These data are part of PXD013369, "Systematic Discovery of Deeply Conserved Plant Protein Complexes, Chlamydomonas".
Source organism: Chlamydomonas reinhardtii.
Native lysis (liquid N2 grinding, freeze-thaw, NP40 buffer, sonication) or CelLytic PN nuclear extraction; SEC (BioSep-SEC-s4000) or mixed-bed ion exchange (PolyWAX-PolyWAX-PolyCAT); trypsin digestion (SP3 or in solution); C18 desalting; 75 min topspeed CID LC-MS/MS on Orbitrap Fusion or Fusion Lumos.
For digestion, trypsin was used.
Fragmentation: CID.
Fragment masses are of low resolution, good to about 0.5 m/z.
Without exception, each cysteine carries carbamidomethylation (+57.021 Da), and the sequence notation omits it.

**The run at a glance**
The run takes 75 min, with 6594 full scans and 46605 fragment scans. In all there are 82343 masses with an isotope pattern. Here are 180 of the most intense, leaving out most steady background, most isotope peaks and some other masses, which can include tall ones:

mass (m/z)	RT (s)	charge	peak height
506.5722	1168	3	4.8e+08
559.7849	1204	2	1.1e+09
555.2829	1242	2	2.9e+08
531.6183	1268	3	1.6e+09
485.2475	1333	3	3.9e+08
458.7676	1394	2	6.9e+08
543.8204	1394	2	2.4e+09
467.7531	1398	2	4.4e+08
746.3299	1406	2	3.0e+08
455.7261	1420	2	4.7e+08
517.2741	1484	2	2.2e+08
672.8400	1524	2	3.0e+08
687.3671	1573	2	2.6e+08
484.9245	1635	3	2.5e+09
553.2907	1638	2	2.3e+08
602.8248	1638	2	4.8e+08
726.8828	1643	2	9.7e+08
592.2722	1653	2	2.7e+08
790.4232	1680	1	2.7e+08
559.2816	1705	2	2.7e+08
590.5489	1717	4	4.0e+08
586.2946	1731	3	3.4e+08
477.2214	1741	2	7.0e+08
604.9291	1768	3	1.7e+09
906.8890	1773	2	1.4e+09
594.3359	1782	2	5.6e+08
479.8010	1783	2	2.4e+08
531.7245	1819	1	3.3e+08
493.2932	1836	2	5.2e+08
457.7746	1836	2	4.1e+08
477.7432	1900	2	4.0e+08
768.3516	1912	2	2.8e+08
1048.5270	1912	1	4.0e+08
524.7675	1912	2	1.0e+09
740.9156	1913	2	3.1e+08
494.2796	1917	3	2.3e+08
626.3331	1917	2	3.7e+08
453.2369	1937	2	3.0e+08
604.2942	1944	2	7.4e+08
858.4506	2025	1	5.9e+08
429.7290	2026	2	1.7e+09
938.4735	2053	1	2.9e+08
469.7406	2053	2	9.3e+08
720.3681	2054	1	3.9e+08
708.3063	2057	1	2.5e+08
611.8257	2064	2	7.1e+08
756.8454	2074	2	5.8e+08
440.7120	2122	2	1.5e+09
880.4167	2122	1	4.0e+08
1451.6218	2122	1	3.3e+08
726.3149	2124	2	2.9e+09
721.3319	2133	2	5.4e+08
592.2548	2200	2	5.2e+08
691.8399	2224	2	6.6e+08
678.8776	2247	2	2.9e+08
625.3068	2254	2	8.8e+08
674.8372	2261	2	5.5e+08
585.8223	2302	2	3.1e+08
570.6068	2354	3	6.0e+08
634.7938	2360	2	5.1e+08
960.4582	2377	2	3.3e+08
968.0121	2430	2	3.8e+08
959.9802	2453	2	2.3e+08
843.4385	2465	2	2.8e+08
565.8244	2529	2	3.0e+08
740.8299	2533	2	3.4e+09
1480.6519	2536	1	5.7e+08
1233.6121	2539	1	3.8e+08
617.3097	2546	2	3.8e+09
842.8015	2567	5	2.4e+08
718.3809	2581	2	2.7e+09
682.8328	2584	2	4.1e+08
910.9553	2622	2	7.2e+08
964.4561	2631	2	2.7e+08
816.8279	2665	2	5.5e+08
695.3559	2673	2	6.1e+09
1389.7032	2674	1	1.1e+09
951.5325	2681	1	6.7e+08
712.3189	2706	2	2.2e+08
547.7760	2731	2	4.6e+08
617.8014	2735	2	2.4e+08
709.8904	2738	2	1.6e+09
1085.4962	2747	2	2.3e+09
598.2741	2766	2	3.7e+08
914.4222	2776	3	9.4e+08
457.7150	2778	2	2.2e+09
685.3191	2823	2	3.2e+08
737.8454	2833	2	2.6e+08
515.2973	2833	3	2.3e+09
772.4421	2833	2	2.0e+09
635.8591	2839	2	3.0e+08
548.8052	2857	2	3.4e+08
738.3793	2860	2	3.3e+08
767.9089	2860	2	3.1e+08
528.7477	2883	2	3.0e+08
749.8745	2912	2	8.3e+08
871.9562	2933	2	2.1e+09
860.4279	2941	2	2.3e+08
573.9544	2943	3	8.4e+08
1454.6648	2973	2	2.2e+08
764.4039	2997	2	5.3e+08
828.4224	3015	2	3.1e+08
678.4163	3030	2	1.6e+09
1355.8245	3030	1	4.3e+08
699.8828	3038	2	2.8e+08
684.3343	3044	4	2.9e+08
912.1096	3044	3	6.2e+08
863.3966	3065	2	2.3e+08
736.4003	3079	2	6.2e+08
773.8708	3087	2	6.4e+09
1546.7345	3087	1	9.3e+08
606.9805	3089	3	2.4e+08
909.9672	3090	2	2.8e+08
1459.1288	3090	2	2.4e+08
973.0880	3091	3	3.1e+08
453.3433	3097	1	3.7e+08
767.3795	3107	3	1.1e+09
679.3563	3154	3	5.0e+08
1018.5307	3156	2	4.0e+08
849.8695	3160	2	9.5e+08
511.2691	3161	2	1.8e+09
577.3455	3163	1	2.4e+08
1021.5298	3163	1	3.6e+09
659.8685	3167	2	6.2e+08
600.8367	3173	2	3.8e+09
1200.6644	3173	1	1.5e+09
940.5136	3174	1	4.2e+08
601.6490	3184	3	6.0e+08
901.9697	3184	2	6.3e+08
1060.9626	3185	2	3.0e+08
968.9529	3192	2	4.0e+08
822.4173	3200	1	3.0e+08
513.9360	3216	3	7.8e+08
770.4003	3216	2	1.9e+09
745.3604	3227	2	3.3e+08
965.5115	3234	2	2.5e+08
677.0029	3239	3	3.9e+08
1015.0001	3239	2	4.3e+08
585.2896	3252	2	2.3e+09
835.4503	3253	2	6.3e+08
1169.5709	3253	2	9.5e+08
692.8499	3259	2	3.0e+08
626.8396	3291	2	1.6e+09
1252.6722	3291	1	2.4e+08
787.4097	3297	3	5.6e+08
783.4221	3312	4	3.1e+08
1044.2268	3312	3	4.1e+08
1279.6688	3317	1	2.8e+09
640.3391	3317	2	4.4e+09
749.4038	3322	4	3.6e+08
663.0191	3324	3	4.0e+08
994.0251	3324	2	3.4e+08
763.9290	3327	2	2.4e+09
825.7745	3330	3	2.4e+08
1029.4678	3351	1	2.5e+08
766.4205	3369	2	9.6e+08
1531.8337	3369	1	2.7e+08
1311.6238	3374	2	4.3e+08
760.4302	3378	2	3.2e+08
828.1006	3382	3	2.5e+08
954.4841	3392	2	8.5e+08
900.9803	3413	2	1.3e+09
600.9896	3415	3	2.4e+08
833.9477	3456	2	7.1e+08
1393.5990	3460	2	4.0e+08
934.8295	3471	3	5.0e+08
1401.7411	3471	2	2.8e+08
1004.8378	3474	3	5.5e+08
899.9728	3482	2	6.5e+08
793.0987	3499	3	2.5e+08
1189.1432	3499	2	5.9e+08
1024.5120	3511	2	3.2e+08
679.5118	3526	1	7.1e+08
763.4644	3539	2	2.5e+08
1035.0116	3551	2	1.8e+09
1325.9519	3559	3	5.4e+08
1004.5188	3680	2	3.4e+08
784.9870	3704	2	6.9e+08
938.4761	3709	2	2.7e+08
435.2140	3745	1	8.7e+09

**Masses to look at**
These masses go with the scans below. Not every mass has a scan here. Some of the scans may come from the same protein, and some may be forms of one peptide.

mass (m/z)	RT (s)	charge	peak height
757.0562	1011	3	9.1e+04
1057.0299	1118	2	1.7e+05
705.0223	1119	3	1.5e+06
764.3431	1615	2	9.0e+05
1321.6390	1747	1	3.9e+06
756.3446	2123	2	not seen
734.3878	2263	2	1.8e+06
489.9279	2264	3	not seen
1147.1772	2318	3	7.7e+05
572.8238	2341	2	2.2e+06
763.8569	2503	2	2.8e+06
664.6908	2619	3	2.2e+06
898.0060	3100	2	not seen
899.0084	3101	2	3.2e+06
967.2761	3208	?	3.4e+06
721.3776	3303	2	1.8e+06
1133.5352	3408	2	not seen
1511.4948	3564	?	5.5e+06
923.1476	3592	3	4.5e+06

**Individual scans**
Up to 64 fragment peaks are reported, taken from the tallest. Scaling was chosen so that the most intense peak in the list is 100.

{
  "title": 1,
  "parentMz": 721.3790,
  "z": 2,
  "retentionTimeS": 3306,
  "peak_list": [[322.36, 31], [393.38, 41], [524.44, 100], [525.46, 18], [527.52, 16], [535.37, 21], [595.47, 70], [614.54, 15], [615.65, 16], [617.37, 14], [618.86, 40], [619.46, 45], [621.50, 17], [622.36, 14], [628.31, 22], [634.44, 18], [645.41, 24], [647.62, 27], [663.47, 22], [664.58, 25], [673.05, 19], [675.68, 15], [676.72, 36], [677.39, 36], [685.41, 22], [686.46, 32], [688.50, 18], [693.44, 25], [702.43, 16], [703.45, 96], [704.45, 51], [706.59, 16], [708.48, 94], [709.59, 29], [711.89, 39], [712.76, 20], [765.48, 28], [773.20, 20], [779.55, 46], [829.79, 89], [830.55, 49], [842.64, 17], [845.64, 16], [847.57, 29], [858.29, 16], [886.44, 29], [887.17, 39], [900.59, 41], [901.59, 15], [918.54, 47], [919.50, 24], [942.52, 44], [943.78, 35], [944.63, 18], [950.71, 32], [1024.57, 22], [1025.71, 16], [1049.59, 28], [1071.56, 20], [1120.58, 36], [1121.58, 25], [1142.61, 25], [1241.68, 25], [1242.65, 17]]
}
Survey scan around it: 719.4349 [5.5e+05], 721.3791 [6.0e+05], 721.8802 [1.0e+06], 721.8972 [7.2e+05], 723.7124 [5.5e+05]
What each peak is:
* 322.36 = y2 +FR
* 393.38 = y3 +A
* 524.44 = y4 +M
* 595.47 = y5 +A
* 708.48 = y6 +I
* 779.55 = y7 +A
* 942.52 = y8 +Y
* 1071.56 = y9 +E
* 1142.61 = y10 +A
* 1241.68 = y11 +V
* 621.50 = y11²⁺
* 663.47 = b6
* 847.57 = b8 +AI
* 918.54 = b9 +A
* 1049.59 = b10 +M
* 1120.58 = b11 +A
* 645.41 = b6-H2O
* 900.59 = b9-H2O
* 525.46 = y4 M+1
* 709.59 = y6 M+1
* 901.59 = b9-H2O M+1
* 919.50 = b9 M+1
* 1121.58 = b11 M+1
* 1242.65 = y11 M+1
First choice: TVVAEYAIAMAFR
Confidence: 0.99
Source protein: Uncharacterized protein (CHLRE_06g289950v5, A0A2K3DQ74)

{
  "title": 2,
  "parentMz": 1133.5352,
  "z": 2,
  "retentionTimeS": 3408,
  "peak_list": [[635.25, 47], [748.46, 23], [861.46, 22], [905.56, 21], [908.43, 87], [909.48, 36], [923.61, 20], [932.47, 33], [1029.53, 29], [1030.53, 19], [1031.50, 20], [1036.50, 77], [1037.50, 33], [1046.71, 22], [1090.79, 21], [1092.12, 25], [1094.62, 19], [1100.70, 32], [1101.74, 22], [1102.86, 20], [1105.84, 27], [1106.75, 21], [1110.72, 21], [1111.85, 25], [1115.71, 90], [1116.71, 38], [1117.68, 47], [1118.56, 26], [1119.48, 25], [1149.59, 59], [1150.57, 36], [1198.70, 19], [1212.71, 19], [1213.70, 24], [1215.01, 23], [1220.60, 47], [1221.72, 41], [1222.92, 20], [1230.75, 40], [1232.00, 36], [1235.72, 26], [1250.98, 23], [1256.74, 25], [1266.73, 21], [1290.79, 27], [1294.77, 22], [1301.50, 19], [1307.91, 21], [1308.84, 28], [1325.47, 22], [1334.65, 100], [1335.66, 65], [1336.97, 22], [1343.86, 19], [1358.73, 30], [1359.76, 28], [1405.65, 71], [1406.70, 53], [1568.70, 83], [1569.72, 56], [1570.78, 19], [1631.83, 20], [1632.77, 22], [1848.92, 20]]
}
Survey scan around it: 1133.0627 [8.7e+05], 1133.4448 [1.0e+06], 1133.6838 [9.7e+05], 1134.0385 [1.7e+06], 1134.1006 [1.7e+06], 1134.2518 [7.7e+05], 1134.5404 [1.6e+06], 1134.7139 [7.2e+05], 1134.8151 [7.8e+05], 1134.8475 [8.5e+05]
What each peak is:
* 635.25 = y5
* 748.46 = y6 +L
* 908.43 = y7 +C
* 1036.50 = y8 +Q
* 1149.59 = y9 +L
* 1220.60 = y10 +A
* 1334.65 = y11 +N
* 1405.65 = y12 +A
* 1568.70 = y13 +Y
* 861.46 = b7
* 932.47 = b8 +A
* 1117.68 = b10 +NA
* 1230.75 = b11 +L
* 1358.73 = b12 +Q
* 1631.83 = b14 +CL
* 1029.53 = b9-NH3
* 1212.71 = b11-H2O
* 1213.70 = b11-NH3
* 909.48 = y7 M+1
* 1030.53 = b9-NH3 M+1
* 1037.50 = y8 M+1
* 1118.56 = b10 M+1
* 1150.57 = y9 M+1
* 1221.72 = y10 M+1
* 1335.66 = y11 M+1
* 1359.76 = b12 M+1
* 1406.70 = y12 M+1
* 1569.72 = y13 M+1
* 1632.77 = b14 M+1
First choice: VQVEEIYANALQCLSEEDR
Confidence: 0.99
Source protein: Uncharacterized protein (CHLRE_06g289950v5, A0A2K3DQ74)

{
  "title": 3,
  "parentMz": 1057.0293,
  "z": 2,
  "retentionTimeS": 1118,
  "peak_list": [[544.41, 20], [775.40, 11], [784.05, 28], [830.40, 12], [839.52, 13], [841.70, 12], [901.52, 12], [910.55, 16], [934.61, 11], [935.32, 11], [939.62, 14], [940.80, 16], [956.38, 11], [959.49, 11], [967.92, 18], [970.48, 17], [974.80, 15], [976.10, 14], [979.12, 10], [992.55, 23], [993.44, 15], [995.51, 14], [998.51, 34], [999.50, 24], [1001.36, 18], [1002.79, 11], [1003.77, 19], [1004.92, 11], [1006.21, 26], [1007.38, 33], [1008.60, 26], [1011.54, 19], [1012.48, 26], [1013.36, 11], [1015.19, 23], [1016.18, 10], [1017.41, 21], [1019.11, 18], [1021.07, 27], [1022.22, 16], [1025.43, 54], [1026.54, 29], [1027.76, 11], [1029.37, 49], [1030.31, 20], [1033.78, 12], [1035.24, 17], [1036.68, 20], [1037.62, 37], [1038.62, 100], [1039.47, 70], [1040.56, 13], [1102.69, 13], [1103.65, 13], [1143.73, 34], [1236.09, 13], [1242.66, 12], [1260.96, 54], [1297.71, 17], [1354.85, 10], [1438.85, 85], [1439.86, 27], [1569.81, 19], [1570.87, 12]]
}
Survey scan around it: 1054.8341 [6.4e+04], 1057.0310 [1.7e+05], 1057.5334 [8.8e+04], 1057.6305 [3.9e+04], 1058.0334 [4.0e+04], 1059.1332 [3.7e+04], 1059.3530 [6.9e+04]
What each peak is:
* 544.41 = y6
* 830.40 = y9 +ATN
* 901.52 = y10 +A
* 1143.73 = y13 +NGA
* 1242.66 = y14 +V
* 1438.85 = y16 +PV
* 784.05 = y17²⁺ +K
* 841.70 = y18²⁺ +D
* 970.48 = b9
* 1354.85 = b14
* 1569.81 = b16 +TN
* 1439.86 = y16 M+1
* 1570.87 = b16 M+1
First choice: SQSEDKPVVNGAAATNPAGTAK
Confidence: 0.99
Source protein: Uncharacterized protein (CHLRE_06g289950v5, A0A2K3DQ74)

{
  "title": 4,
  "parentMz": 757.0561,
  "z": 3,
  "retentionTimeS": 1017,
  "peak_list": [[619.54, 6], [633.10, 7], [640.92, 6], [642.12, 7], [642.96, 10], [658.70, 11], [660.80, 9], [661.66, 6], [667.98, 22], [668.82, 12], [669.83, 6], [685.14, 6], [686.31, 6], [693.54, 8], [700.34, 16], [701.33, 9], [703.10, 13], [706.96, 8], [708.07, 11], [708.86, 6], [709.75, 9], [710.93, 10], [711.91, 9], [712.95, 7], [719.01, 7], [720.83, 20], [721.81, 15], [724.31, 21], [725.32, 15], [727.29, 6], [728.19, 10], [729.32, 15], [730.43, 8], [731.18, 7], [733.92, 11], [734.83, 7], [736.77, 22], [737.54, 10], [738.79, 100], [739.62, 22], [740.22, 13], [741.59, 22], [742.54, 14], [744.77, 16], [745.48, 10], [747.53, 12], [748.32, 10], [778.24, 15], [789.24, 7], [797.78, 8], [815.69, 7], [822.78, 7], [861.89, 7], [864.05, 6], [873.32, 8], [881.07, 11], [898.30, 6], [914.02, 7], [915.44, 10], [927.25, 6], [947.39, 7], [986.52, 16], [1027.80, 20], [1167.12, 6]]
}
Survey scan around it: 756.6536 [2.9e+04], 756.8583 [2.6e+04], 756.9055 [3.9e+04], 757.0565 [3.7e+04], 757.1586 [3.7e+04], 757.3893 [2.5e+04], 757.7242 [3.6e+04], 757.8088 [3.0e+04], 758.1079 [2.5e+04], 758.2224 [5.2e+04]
Compared with scan 3, this peptide measures about 156.10 Da heavier. Shifted by that mass, divided by the ion's charge: that scan's y6 to 700.34 (y7 here), y9 to 986.52 (y10 here), y17²⁺ to 861.89 (y18²⁺ here).
What each peak is:
* 700.34 = y7
* 915.44 = y9 +TN
* 986.52 = y10 +A
* 861.89 = y18²⁺
* 1027.80 = y21²⁺ +SED
* 701.33 = y7 M+1
First choice: SQSEDKPVVNGAAATNPAGTAKR
Confidence: 0.90
Source protein: Uncharacterized protein (CHLRE_06g289950v5, A0A2K3DQ74)

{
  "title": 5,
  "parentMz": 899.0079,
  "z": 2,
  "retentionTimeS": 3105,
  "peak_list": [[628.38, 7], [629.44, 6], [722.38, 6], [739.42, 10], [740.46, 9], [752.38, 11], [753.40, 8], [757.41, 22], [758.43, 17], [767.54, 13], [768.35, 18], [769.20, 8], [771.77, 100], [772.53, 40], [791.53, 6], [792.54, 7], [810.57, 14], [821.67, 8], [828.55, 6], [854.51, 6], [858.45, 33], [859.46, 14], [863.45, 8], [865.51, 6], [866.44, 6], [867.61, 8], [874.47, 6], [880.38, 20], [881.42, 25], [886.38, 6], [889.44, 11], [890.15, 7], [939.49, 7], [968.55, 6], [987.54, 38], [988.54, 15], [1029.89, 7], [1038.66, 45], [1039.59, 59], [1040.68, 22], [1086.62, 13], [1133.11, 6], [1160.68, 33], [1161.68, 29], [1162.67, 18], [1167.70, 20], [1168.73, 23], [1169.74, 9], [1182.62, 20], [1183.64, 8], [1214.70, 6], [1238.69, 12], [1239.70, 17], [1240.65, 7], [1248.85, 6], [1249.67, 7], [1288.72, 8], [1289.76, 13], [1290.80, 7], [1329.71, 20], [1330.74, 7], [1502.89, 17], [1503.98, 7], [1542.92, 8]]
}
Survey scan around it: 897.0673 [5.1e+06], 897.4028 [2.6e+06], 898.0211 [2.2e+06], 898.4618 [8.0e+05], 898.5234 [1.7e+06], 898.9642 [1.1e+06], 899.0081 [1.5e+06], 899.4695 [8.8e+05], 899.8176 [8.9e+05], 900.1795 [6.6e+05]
What each peak is:
* 629.44 = y6
* 758.43 = y7 +Q[Deamidated]
* 1039.59 = y10 +PLA
* 1168.73 = y11 +E
* 1239.70 = y12 +A
* 791.53 = y15²⁺ +TQL
* 628.38 = b6
* 757.41 = b7 +E
* 854.51 = b8 +P
* 1038.66 = b10 +LA
* 1167.70 = b11 +Q[Deamidated]
* 739.42 = b7-H2O
* 889.44 = precursor-H2O²⁺
* 1040.68 = y10 M+1
* 1169.74 = y11 M+1
* 1240.65 = y12 M+1
First choice: LTTQLAEPLAQ[Deamidated]LQAAAR picked at isotope +1
Confidence: 0.60
Alternative assignments: LTTQ[Deamidated]LAEPLAQLQAAAR picked at isotope +1 - 0.05; none of these - 0.35
Source protein: Uncharacterized protein (CHLRE_06g289950v5, A0A2K3DQ74), if the peptide is right

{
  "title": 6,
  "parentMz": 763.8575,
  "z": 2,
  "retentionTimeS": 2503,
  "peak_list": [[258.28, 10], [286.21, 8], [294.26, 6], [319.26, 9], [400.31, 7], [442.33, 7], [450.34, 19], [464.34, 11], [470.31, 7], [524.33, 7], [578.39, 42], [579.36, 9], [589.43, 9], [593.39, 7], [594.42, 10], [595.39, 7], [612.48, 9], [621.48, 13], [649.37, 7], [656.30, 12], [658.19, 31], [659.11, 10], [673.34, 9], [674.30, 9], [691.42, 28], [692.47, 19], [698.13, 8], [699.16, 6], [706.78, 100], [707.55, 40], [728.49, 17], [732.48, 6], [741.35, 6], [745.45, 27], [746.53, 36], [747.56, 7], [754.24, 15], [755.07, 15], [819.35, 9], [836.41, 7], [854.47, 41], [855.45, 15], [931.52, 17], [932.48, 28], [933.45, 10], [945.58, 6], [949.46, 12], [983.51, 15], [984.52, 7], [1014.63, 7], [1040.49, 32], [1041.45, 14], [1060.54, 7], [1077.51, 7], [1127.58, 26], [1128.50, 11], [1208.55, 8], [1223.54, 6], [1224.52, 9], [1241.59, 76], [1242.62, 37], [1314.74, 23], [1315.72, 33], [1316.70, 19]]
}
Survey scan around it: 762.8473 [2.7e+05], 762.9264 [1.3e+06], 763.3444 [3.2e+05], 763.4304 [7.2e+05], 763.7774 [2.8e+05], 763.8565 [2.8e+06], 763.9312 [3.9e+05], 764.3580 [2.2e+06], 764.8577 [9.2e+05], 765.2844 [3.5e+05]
What each peak is:
* 319.26 = y3 +SGR
* 450.34 = y4 +M
* 578.39 = y5 +Q
* 691.42 = y6 +I
* 854.47 = y7 +Y
* 983.51 = y8 +E
* 1040.49 = y9 +G
* 1127.58 = y10 +S
* 1241.59 = y11 +N
* 621.48 = y11²⁺
* 286.21 = b2 +WV
* 400.31 = b3 +N
* 673.34 = b6 +SGE
* 949.46 = b8 +YI
* 1077.51 = b9 +Q
* 1208.55 = b10 +M
* 674.30 = y6-NH3
* 1223.54 = y11-H2O
* 1224.52 = y11-NH3
* 612.48 = y11-H2O²⁺
* 470.31 = b4-NH3
* 656.30 = b6-NH3
* 819.35 = b7-NH3
* 931.52 = b8-H2O
* 932.48 = b8-NH3
* 1060.54 = b9-NH3
* 258.28 = a2
* 579.36 = y5 M+1
* 855.45 = y7 M+1
* 933.45 = b8-NH3 M+1
* 984.52 = y8 M+1
* 1041.45 = y9 M+1
* 1128.50 = y10 M+1
* 1242.62 = y11 M+1
First choice: WVNSGEYIQMSGR
Confidence: 0.99
Source protein: Uncharacterized protein (CHLRE_06g289950v5, A0A2K3DQ74)

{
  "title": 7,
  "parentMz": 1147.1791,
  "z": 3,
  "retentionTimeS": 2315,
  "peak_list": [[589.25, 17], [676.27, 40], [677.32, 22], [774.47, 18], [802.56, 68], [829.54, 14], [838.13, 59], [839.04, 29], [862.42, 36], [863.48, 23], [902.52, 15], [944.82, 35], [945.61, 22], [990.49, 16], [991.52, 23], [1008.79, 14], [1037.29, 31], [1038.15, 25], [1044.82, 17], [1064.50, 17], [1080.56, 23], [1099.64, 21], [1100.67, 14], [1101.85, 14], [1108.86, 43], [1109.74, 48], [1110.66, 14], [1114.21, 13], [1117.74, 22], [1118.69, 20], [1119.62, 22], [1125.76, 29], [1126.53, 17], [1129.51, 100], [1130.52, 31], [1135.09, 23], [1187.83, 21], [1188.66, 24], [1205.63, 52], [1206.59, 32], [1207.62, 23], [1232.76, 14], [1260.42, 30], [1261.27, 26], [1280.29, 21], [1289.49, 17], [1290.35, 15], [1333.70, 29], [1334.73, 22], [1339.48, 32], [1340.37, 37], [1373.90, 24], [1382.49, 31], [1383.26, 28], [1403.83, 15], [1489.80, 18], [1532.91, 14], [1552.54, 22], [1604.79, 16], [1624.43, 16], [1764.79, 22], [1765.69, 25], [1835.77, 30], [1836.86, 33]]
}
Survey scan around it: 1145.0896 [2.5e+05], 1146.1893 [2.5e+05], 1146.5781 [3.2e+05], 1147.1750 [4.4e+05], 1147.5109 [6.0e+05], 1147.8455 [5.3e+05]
What each peak is:
* 589.25 = y7
* 838.13 = y20²⁺
* 1333.70 = b11
* 1764.79 = b16
* 1080.56 = b21-H2O²⁺
* 1109.74 = y26²⁺ or b22-NH3²⁺
* 1334.73 = b11 M+1
* 1765.69 = b16 M+1
First choice: TENFERVKESLAMTAGPSGGDGGDAEGADGGADGGR picked at isotope +1
Confidence: 0.40
Alternative assignments: none of these - 0.60
Source protein: Uncharacterized protein (CHLRE_06g289950v5, A0A2K3DQ74), if the peptide is right

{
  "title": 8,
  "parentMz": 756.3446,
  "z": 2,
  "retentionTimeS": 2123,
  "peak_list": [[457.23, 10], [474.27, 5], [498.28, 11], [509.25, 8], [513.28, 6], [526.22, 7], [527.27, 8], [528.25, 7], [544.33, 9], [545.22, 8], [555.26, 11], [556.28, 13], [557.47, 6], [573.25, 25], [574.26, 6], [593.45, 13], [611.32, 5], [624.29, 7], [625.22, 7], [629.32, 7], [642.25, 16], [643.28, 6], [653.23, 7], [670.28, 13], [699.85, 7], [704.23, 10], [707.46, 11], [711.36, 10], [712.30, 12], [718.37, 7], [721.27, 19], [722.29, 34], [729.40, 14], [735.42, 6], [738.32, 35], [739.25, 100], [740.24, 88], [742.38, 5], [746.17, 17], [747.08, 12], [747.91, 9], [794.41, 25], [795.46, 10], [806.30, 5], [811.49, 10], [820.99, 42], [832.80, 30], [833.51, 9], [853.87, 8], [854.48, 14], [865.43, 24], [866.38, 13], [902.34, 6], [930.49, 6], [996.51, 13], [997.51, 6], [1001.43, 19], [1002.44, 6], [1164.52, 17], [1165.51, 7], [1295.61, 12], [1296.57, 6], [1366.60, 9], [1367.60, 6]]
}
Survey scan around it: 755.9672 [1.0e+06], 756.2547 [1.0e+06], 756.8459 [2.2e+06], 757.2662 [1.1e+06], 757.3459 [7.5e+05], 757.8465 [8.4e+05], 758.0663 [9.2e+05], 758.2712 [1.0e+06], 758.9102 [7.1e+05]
What each peak is:
* 544.33 = y4
* 707.46 = y5 +Y
* 794.41 = y6 +S
* 865.43 = y7 +A
* 996.51 = y8 +M
* 718.37 = b7
* 526.22 = y4-H2O
* 527.27 = y4-NH3
* 498.28 = b5-H2O
* 629.32 = b6-H2O
* 795.46 = y6 M+1
* 866.38 = y7 M+1
* 997.51 = y8 M+1
First choice: EGEEAMASYQQLR
Confidence: 0.90
Source protein: Uncharacterized protein (CHLRE_06g289950v5, A0A2K3DQ74)

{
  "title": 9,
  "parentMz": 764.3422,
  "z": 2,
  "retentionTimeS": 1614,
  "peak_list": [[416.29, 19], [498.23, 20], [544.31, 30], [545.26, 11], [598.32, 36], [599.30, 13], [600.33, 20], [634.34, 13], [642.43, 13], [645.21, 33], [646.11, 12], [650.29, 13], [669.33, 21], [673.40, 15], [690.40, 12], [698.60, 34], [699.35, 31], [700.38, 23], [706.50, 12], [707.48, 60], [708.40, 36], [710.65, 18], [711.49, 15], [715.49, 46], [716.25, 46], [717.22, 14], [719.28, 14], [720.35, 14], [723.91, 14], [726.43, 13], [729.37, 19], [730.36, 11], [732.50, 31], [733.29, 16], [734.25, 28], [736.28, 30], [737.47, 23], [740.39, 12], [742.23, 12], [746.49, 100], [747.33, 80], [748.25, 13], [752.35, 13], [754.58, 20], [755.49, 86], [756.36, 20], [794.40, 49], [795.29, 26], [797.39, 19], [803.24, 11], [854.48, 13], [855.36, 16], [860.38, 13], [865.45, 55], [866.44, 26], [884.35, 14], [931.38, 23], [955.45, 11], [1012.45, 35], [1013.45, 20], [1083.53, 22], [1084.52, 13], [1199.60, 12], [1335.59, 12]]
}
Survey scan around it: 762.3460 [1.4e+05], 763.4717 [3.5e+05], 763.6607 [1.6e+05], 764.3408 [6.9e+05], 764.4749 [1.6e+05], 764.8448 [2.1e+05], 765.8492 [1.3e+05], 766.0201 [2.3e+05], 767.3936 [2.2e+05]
Relative to scan 8, this peptide measures about 16.00 Da heavier. The peaks in common include that scan's y4, y5, y6 and y7. Shifted by that mass: that scan's b7 to 734.25, y8 to 1012.45.
What each peak is:
* 416.29 = y3 +QLR
* 544.31 = y4 +Q
* 707.48 = y5 +Y
* 794.40 = y6 +S
* 865.45 = y7 +A
* 1012.45 = y8 +M[Oxidation]
* 1083.53 = y9 +A
* 734.25 = b7
* 645.21 = b6-H2O
* 716.25 = b7-H2O
* 803.24 = b8-H2O
* 1335.59 = b12-H2O
* 755.49 = precursor-H2O²⁺
* 545.26 = y4 M+1
* 646.11 = b6-H2O M+1
* 708.40 = y5 M+1
* 717.22 = b7-H2O M+1
* 795.29 = y6 M+1
* 866.44 = y7 M+1
* 1013.45 = y8 M+1
* 1084.52 = y9 M+1
First choice: EGEEAM[Oxidation]ASYQQLR
Confidence: 0.99
Source protein: Uncharacterized protein (CHLRE_06g289950v5, A0A2K3DQ74)

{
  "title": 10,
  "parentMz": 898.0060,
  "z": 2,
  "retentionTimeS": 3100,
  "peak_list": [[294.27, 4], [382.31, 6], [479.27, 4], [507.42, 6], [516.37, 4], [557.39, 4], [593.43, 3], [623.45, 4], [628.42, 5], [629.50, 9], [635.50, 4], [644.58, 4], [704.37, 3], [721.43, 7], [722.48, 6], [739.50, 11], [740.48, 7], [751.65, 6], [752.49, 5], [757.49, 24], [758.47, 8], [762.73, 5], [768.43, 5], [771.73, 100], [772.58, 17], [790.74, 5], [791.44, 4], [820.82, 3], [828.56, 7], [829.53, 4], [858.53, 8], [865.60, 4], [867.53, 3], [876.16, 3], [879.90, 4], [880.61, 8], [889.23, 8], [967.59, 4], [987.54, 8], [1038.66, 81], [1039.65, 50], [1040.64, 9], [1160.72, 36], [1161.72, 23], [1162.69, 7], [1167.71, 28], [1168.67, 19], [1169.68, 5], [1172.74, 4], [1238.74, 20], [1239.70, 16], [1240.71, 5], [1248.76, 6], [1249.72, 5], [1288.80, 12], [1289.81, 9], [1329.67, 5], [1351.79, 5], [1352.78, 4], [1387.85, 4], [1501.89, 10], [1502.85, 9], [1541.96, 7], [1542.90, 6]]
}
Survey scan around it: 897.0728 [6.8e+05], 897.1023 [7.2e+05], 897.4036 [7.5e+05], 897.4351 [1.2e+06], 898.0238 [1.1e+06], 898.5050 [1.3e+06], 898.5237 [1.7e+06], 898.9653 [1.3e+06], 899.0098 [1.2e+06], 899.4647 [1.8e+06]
What each peak is:
* 516.37 = y5
* 629.50 = y6 +L
* 828.56 = y8 +AQ
* 1038.66 = y10 +PL
* 1167.71 = y11 +E
* 1238.74 = y12 +A
* 1351.79 = y13 +L
* 557.39 = b5
* 628.42 = b6 +A
* 967.59 = b9 +EPL
* 739.50 = b7-H2O or y7-H2O
* 757.49 = y7 or b7
* 889.23 = precursor-H2O²⁺
* 829.53 = y8 M+1
* 1039.65 = y10 M+1
* 1168.67 = y11 M+1
* 1239.70 = y12 M+1
* 1352.78 = y13 M+1
First choice: LTTQLAEPLAQLQAAAR
Confidence: 0.99
Source protein: Uncharacterized protein (CHLRE_06g289950v5, A0A2K3DQ74)

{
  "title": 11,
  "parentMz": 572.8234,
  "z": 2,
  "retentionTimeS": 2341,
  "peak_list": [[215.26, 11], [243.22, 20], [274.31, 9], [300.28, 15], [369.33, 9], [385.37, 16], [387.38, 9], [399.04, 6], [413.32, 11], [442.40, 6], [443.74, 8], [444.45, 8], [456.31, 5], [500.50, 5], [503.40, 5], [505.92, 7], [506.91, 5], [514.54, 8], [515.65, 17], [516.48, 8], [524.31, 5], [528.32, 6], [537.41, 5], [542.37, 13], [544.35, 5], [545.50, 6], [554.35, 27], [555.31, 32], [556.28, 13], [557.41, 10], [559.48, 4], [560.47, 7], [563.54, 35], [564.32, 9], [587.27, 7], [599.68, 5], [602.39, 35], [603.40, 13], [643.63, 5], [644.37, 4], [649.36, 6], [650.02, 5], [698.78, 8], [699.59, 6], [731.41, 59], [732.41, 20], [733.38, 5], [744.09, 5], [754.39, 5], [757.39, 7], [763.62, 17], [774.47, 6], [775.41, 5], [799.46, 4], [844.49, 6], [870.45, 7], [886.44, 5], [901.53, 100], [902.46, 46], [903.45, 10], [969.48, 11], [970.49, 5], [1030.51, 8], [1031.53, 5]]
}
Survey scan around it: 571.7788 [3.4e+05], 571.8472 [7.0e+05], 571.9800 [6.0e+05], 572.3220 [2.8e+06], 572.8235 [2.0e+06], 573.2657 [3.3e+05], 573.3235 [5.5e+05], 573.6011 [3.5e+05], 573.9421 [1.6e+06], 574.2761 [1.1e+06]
What each peak is:
* 274.31 = y2 +VR
* 387.38 = y3 +L
* 602.39 = y5 +SQ
* 731.41 = y6 +E
* 844.49 = y7 +L
* 901.53 = y8 +G
* 1030.51 = y9 +E
* 243.22 = b2 +IE
* 300.28 = b3 +G
* 413.32 = b4 +L
* 542.37 = b5 +E
* 757.39 = b7 +SQ
* 870.45 = b8 +L
* 969.48 = b9 +V
* 369.33 = y3-H2O
* 524.31 = b5-H2O
* 215.26 = a2
* 385.37 = a4
* 563.54 = precursor-H2O²⁺
* 603.40 = y5 M+1
* 732.41 = y6 M+1
* 902.46 = y8 M+1
* 970.49 = b9 M+1
* 1031.53 = y9 M+1
First choice: IEGLESQLVR picked at isotope +1
Confidence: 0.99
Source protein: Uncharacterized protein (CHLRE_06g289950v5, A0A2K3DQ74)

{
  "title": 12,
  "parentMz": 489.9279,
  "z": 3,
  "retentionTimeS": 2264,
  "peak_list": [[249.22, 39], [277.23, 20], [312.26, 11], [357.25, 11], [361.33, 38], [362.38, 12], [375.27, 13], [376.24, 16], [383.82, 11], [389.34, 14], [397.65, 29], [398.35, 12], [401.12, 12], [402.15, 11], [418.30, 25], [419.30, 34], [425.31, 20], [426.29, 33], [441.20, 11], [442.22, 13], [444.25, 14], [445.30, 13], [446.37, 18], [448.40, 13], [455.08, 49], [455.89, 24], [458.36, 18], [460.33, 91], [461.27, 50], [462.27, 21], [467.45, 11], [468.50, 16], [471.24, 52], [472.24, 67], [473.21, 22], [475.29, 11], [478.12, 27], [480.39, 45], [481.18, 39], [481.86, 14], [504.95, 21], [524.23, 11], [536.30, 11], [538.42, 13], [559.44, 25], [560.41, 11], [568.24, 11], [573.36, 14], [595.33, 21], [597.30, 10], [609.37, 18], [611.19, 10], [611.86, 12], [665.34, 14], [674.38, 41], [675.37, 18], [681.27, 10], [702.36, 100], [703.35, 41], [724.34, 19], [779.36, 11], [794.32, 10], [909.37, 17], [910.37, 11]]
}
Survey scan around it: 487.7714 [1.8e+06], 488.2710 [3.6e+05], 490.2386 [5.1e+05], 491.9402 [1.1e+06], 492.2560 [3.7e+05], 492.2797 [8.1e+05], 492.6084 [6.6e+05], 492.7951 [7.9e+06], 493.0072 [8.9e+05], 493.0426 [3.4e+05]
What each peak is:
* 361.33 = y3 +TLK
* 460.33 = y4 +V
* 559.44 = y5 +V
* 674.38 = y6 +D
* 524.23 = y9²⁺ +DEE
* 536.30 = b5
* 665.34 = b6 +E
* 794.32 = b7 +E
* 397.65 = b7²⁺
* 909.37 = b8 +D
* 455.08 = b8²⁺
* 504.95 = b9²⁺ +V
* 362.38 = y3 M+1
* 560.41 = y5 M+1
* 675.37 = y6 M+1
* 910.37 = b8 M+1
First choice: LGHIDEEDVVTLK
Confidence: 0.99
Source protein: Uncharacterized protein (CHLRE_06g289950v5, A0A2K3DQ74)

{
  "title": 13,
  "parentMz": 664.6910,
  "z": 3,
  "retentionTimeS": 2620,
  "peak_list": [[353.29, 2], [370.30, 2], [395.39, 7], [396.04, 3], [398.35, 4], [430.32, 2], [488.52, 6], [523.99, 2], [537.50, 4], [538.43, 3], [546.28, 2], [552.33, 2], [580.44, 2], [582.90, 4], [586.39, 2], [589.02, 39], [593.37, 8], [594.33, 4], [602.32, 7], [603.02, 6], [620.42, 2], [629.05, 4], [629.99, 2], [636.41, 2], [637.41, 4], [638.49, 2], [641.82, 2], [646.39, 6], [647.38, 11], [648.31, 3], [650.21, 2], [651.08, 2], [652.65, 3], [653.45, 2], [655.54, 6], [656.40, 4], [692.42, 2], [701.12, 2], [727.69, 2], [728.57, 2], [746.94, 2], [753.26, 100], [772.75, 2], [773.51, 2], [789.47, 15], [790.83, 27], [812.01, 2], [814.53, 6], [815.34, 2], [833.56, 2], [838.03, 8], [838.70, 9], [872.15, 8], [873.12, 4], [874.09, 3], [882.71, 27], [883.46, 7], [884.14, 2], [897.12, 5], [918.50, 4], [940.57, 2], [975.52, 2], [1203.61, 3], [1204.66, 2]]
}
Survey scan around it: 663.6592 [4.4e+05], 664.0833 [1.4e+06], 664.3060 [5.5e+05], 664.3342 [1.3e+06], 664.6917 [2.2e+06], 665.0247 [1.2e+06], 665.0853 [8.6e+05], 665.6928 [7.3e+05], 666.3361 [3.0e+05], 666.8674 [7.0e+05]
What each peak is:
* 430.32 = y4
* 593.37 = y5 +Y
* 692.42 = y6 +V
* 789.47 = y7 +P
* 918.50 = y8 +E
* 580.44 = y10²⁺ +LQ
* 882.71 = y16²⁺
* 589.02 = y16³⁺
* 1203.61 = b11
* 602.32 = b11²⁺
* 647.38 = a6
* 594.33 = y5 M+1
* 1204.66 = b11 M+1
First choice: LDPVIHGTLQEPVYTGPR
Confidence: 0.99
Source protein: Uncharacterized protein (CHLRE_06g289950v5, A0A2K3DQ74)

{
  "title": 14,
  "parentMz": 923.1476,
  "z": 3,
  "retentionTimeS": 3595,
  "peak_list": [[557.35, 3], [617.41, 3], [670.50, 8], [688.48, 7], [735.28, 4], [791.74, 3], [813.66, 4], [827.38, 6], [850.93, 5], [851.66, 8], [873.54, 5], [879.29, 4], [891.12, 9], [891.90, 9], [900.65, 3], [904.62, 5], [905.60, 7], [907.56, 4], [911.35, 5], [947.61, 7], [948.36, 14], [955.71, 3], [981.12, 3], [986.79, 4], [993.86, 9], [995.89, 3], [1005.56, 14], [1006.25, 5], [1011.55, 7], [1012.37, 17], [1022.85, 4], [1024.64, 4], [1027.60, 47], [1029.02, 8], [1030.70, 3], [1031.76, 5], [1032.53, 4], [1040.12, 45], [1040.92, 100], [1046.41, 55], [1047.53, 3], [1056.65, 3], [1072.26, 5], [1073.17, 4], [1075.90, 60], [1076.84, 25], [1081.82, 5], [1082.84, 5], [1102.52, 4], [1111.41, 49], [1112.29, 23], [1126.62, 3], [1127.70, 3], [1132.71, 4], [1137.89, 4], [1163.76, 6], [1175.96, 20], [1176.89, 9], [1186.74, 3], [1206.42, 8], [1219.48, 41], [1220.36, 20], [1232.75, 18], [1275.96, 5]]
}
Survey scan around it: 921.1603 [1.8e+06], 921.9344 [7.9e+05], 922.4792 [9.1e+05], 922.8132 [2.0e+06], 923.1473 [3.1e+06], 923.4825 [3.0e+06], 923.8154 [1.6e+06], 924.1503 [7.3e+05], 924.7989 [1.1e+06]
What each peak is:
* 1126.62 = y9
* 891.12 = y15²⁺
* 947.61 = y16²⁺ +L
* 1040.12 = y18²⁺ +GQ
* 1075.90 = y19²⁺ +A
* 1111.41 = y20²⁺ +A
* 1175.96 = y21²⁺ +E
* 1219.48 = y22²⁺ +S
* 617.41 = b6
* 873.54 = b9 +AGQ
* 1012.37 = y8-NH3
First choice: TDISEAAGQLQALLTQPSHCLPFLR picked at isotope +1
Confidence: 0.98
Source protein: Uncharacterized protein (CHLRE_06g289950v5, A0A2K3DQ74)

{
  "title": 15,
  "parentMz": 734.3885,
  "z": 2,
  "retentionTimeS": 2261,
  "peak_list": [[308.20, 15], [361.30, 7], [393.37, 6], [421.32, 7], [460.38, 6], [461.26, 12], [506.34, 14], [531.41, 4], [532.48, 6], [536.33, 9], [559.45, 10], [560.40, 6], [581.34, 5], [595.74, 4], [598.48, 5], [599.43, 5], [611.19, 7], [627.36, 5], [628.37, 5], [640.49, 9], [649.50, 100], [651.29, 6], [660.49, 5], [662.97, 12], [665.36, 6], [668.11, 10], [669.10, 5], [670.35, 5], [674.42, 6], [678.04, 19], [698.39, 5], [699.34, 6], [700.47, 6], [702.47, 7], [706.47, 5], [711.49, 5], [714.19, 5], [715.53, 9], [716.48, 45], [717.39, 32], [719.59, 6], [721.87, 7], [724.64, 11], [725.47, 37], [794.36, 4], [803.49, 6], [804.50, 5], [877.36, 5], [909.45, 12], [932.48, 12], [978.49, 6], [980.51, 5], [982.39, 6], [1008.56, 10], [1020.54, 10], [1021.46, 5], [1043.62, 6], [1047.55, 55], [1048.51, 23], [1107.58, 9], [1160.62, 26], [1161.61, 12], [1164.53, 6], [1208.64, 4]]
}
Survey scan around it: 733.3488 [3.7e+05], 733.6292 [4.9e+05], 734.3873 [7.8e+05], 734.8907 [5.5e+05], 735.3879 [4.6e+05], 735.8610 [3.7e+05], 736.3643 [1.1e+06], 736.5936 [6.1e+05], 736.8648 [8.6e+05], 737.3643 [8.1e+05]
Same neutral mass as scan 12, at another charge and at about the same time. The peaks in common include scan 12's b5, b6, b7, b8, y3, y4, y5 and y6.
What each peak is:
* 361.30 = y3 +TLK
* 460.38 = y4 +V
* 559.45 = y5 +V
* 674.42 = y6 +D
* 803.49 = y7 +E
* 932.48 = y8 +E
* 1047.55 = y9 +D
* 1160.62 = y10 +I
* 649.50 = y11²⁺ +H
* 678.04 = y12²⁺ +G
* 308.20 = b3 +LGH
* 421.32 = b4 +I
* 536.33 = b5 +D
* 665.36 = b6 +E
* 794.36 = b7 +E
* 909.45 = b8 +D
* 1008.56 = b9 +V
* 1107.58 = b10 +V
* 1208.64 = b11 +T
* 640.49 = y11-H2O²⁺
* 980.51 = a9
* 725.47 = precursor-H2O²⁺
* 1048.51 = y9 M+1
* 1161.61 = y10 M+1
First choice: LGHIDEEDVVTLK
Confidence: 0.99
Source protein: Uncharacterized protein (CHLRE_06g289950v5, A0A2K3DQ74)

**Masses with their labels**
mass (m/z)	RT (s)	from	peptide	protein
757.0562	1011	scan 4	SQSEDKPVVNGAAATNPAGTAKR	Uncharacterized protein (A0A2K3DQ74)
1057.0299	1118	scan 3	SQSEDKPVVNGAAATNPAGTAK	Uncharacterized protein (A0A2K3DQ74)
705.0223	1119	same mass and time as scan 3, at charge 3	SQSEDKPVVNGAAATNPAGTAK	Uncharacterized protein (A0A2K3DQ74)
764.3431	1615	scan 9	EGEEAM[Oxidation]ASYQQLR	Uncharacterized protein (A0A2K3DQ74)
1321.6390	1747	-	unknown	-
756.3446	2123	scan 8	EGEEAMASYQQLR	Uncharacterized protein (A0A2K3DQ74)
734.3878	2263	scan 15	LGHIDEEDVVTLK	Uncharacterized protein (A0A2K3DQ74)
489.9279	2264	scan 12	LGHIDEEDVVTLK	Uncharacterized protein (A0A2K3DQ74)
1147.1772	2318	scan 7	TENFERVKESLAMTAGPSGGDGGDAEGADGGADGGR picked at isotope +1 (only a guess)	Uncharacterized protein (A0A2K3DQ74), if the peptide is right
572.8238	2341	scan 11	IEGLESQLVR picked at isotope +1	Uncharacterized protein (A0A2K3DQ74)
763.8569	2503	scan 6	WVNSGEYIQMSGR	Uncharacterized protein (A0A2K3DQ74)
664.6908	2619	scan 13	LDPVIHGTLQEPVYTGPR	Uncharacterized protein (A0A2K3DQ74)
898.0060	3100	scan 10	LTTQLAEPLAQLQAAAR	Uncharacterized protein (A0A2K3DQ74)
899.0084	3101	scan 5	LTTQLAEPLAQ[Deamidated]LQAAAR picked at isotope +1 (uncertain)	Uncharacterized protein (A0A2K3DQ74), if the peptide is right
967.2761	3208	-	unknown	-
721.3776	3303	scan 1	TVVAEYAIAMAFR	Uncharacterized protein (A0A2K3DQ74)
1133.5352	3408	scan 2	VQVEEIYANALQCLSEEDR	Uncharacterized protein (A0A2K3DQ74)
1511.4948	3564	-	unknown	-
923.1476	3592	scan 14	TDISEAAGQLQALLTQPSHCLPFLR picked at isotope +1	Uncharacterized protein (A0A2K3DQ74)

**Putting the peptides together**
- Scans 1, 2, 3, 4, 6, 8, 9, 10, 11, 12, 13, 14 and 15: 11 peptides of Uncharacterized protein (CHLRE_06g289950v5, A0A2K3DQ74). These scans cover residues 22-44, 75-92, 128-140, 441-459, 534-546, 645-682, 841-850, 905-917 and 968-984 of its 1086 residues. Scans 5 and 7 may belong here too.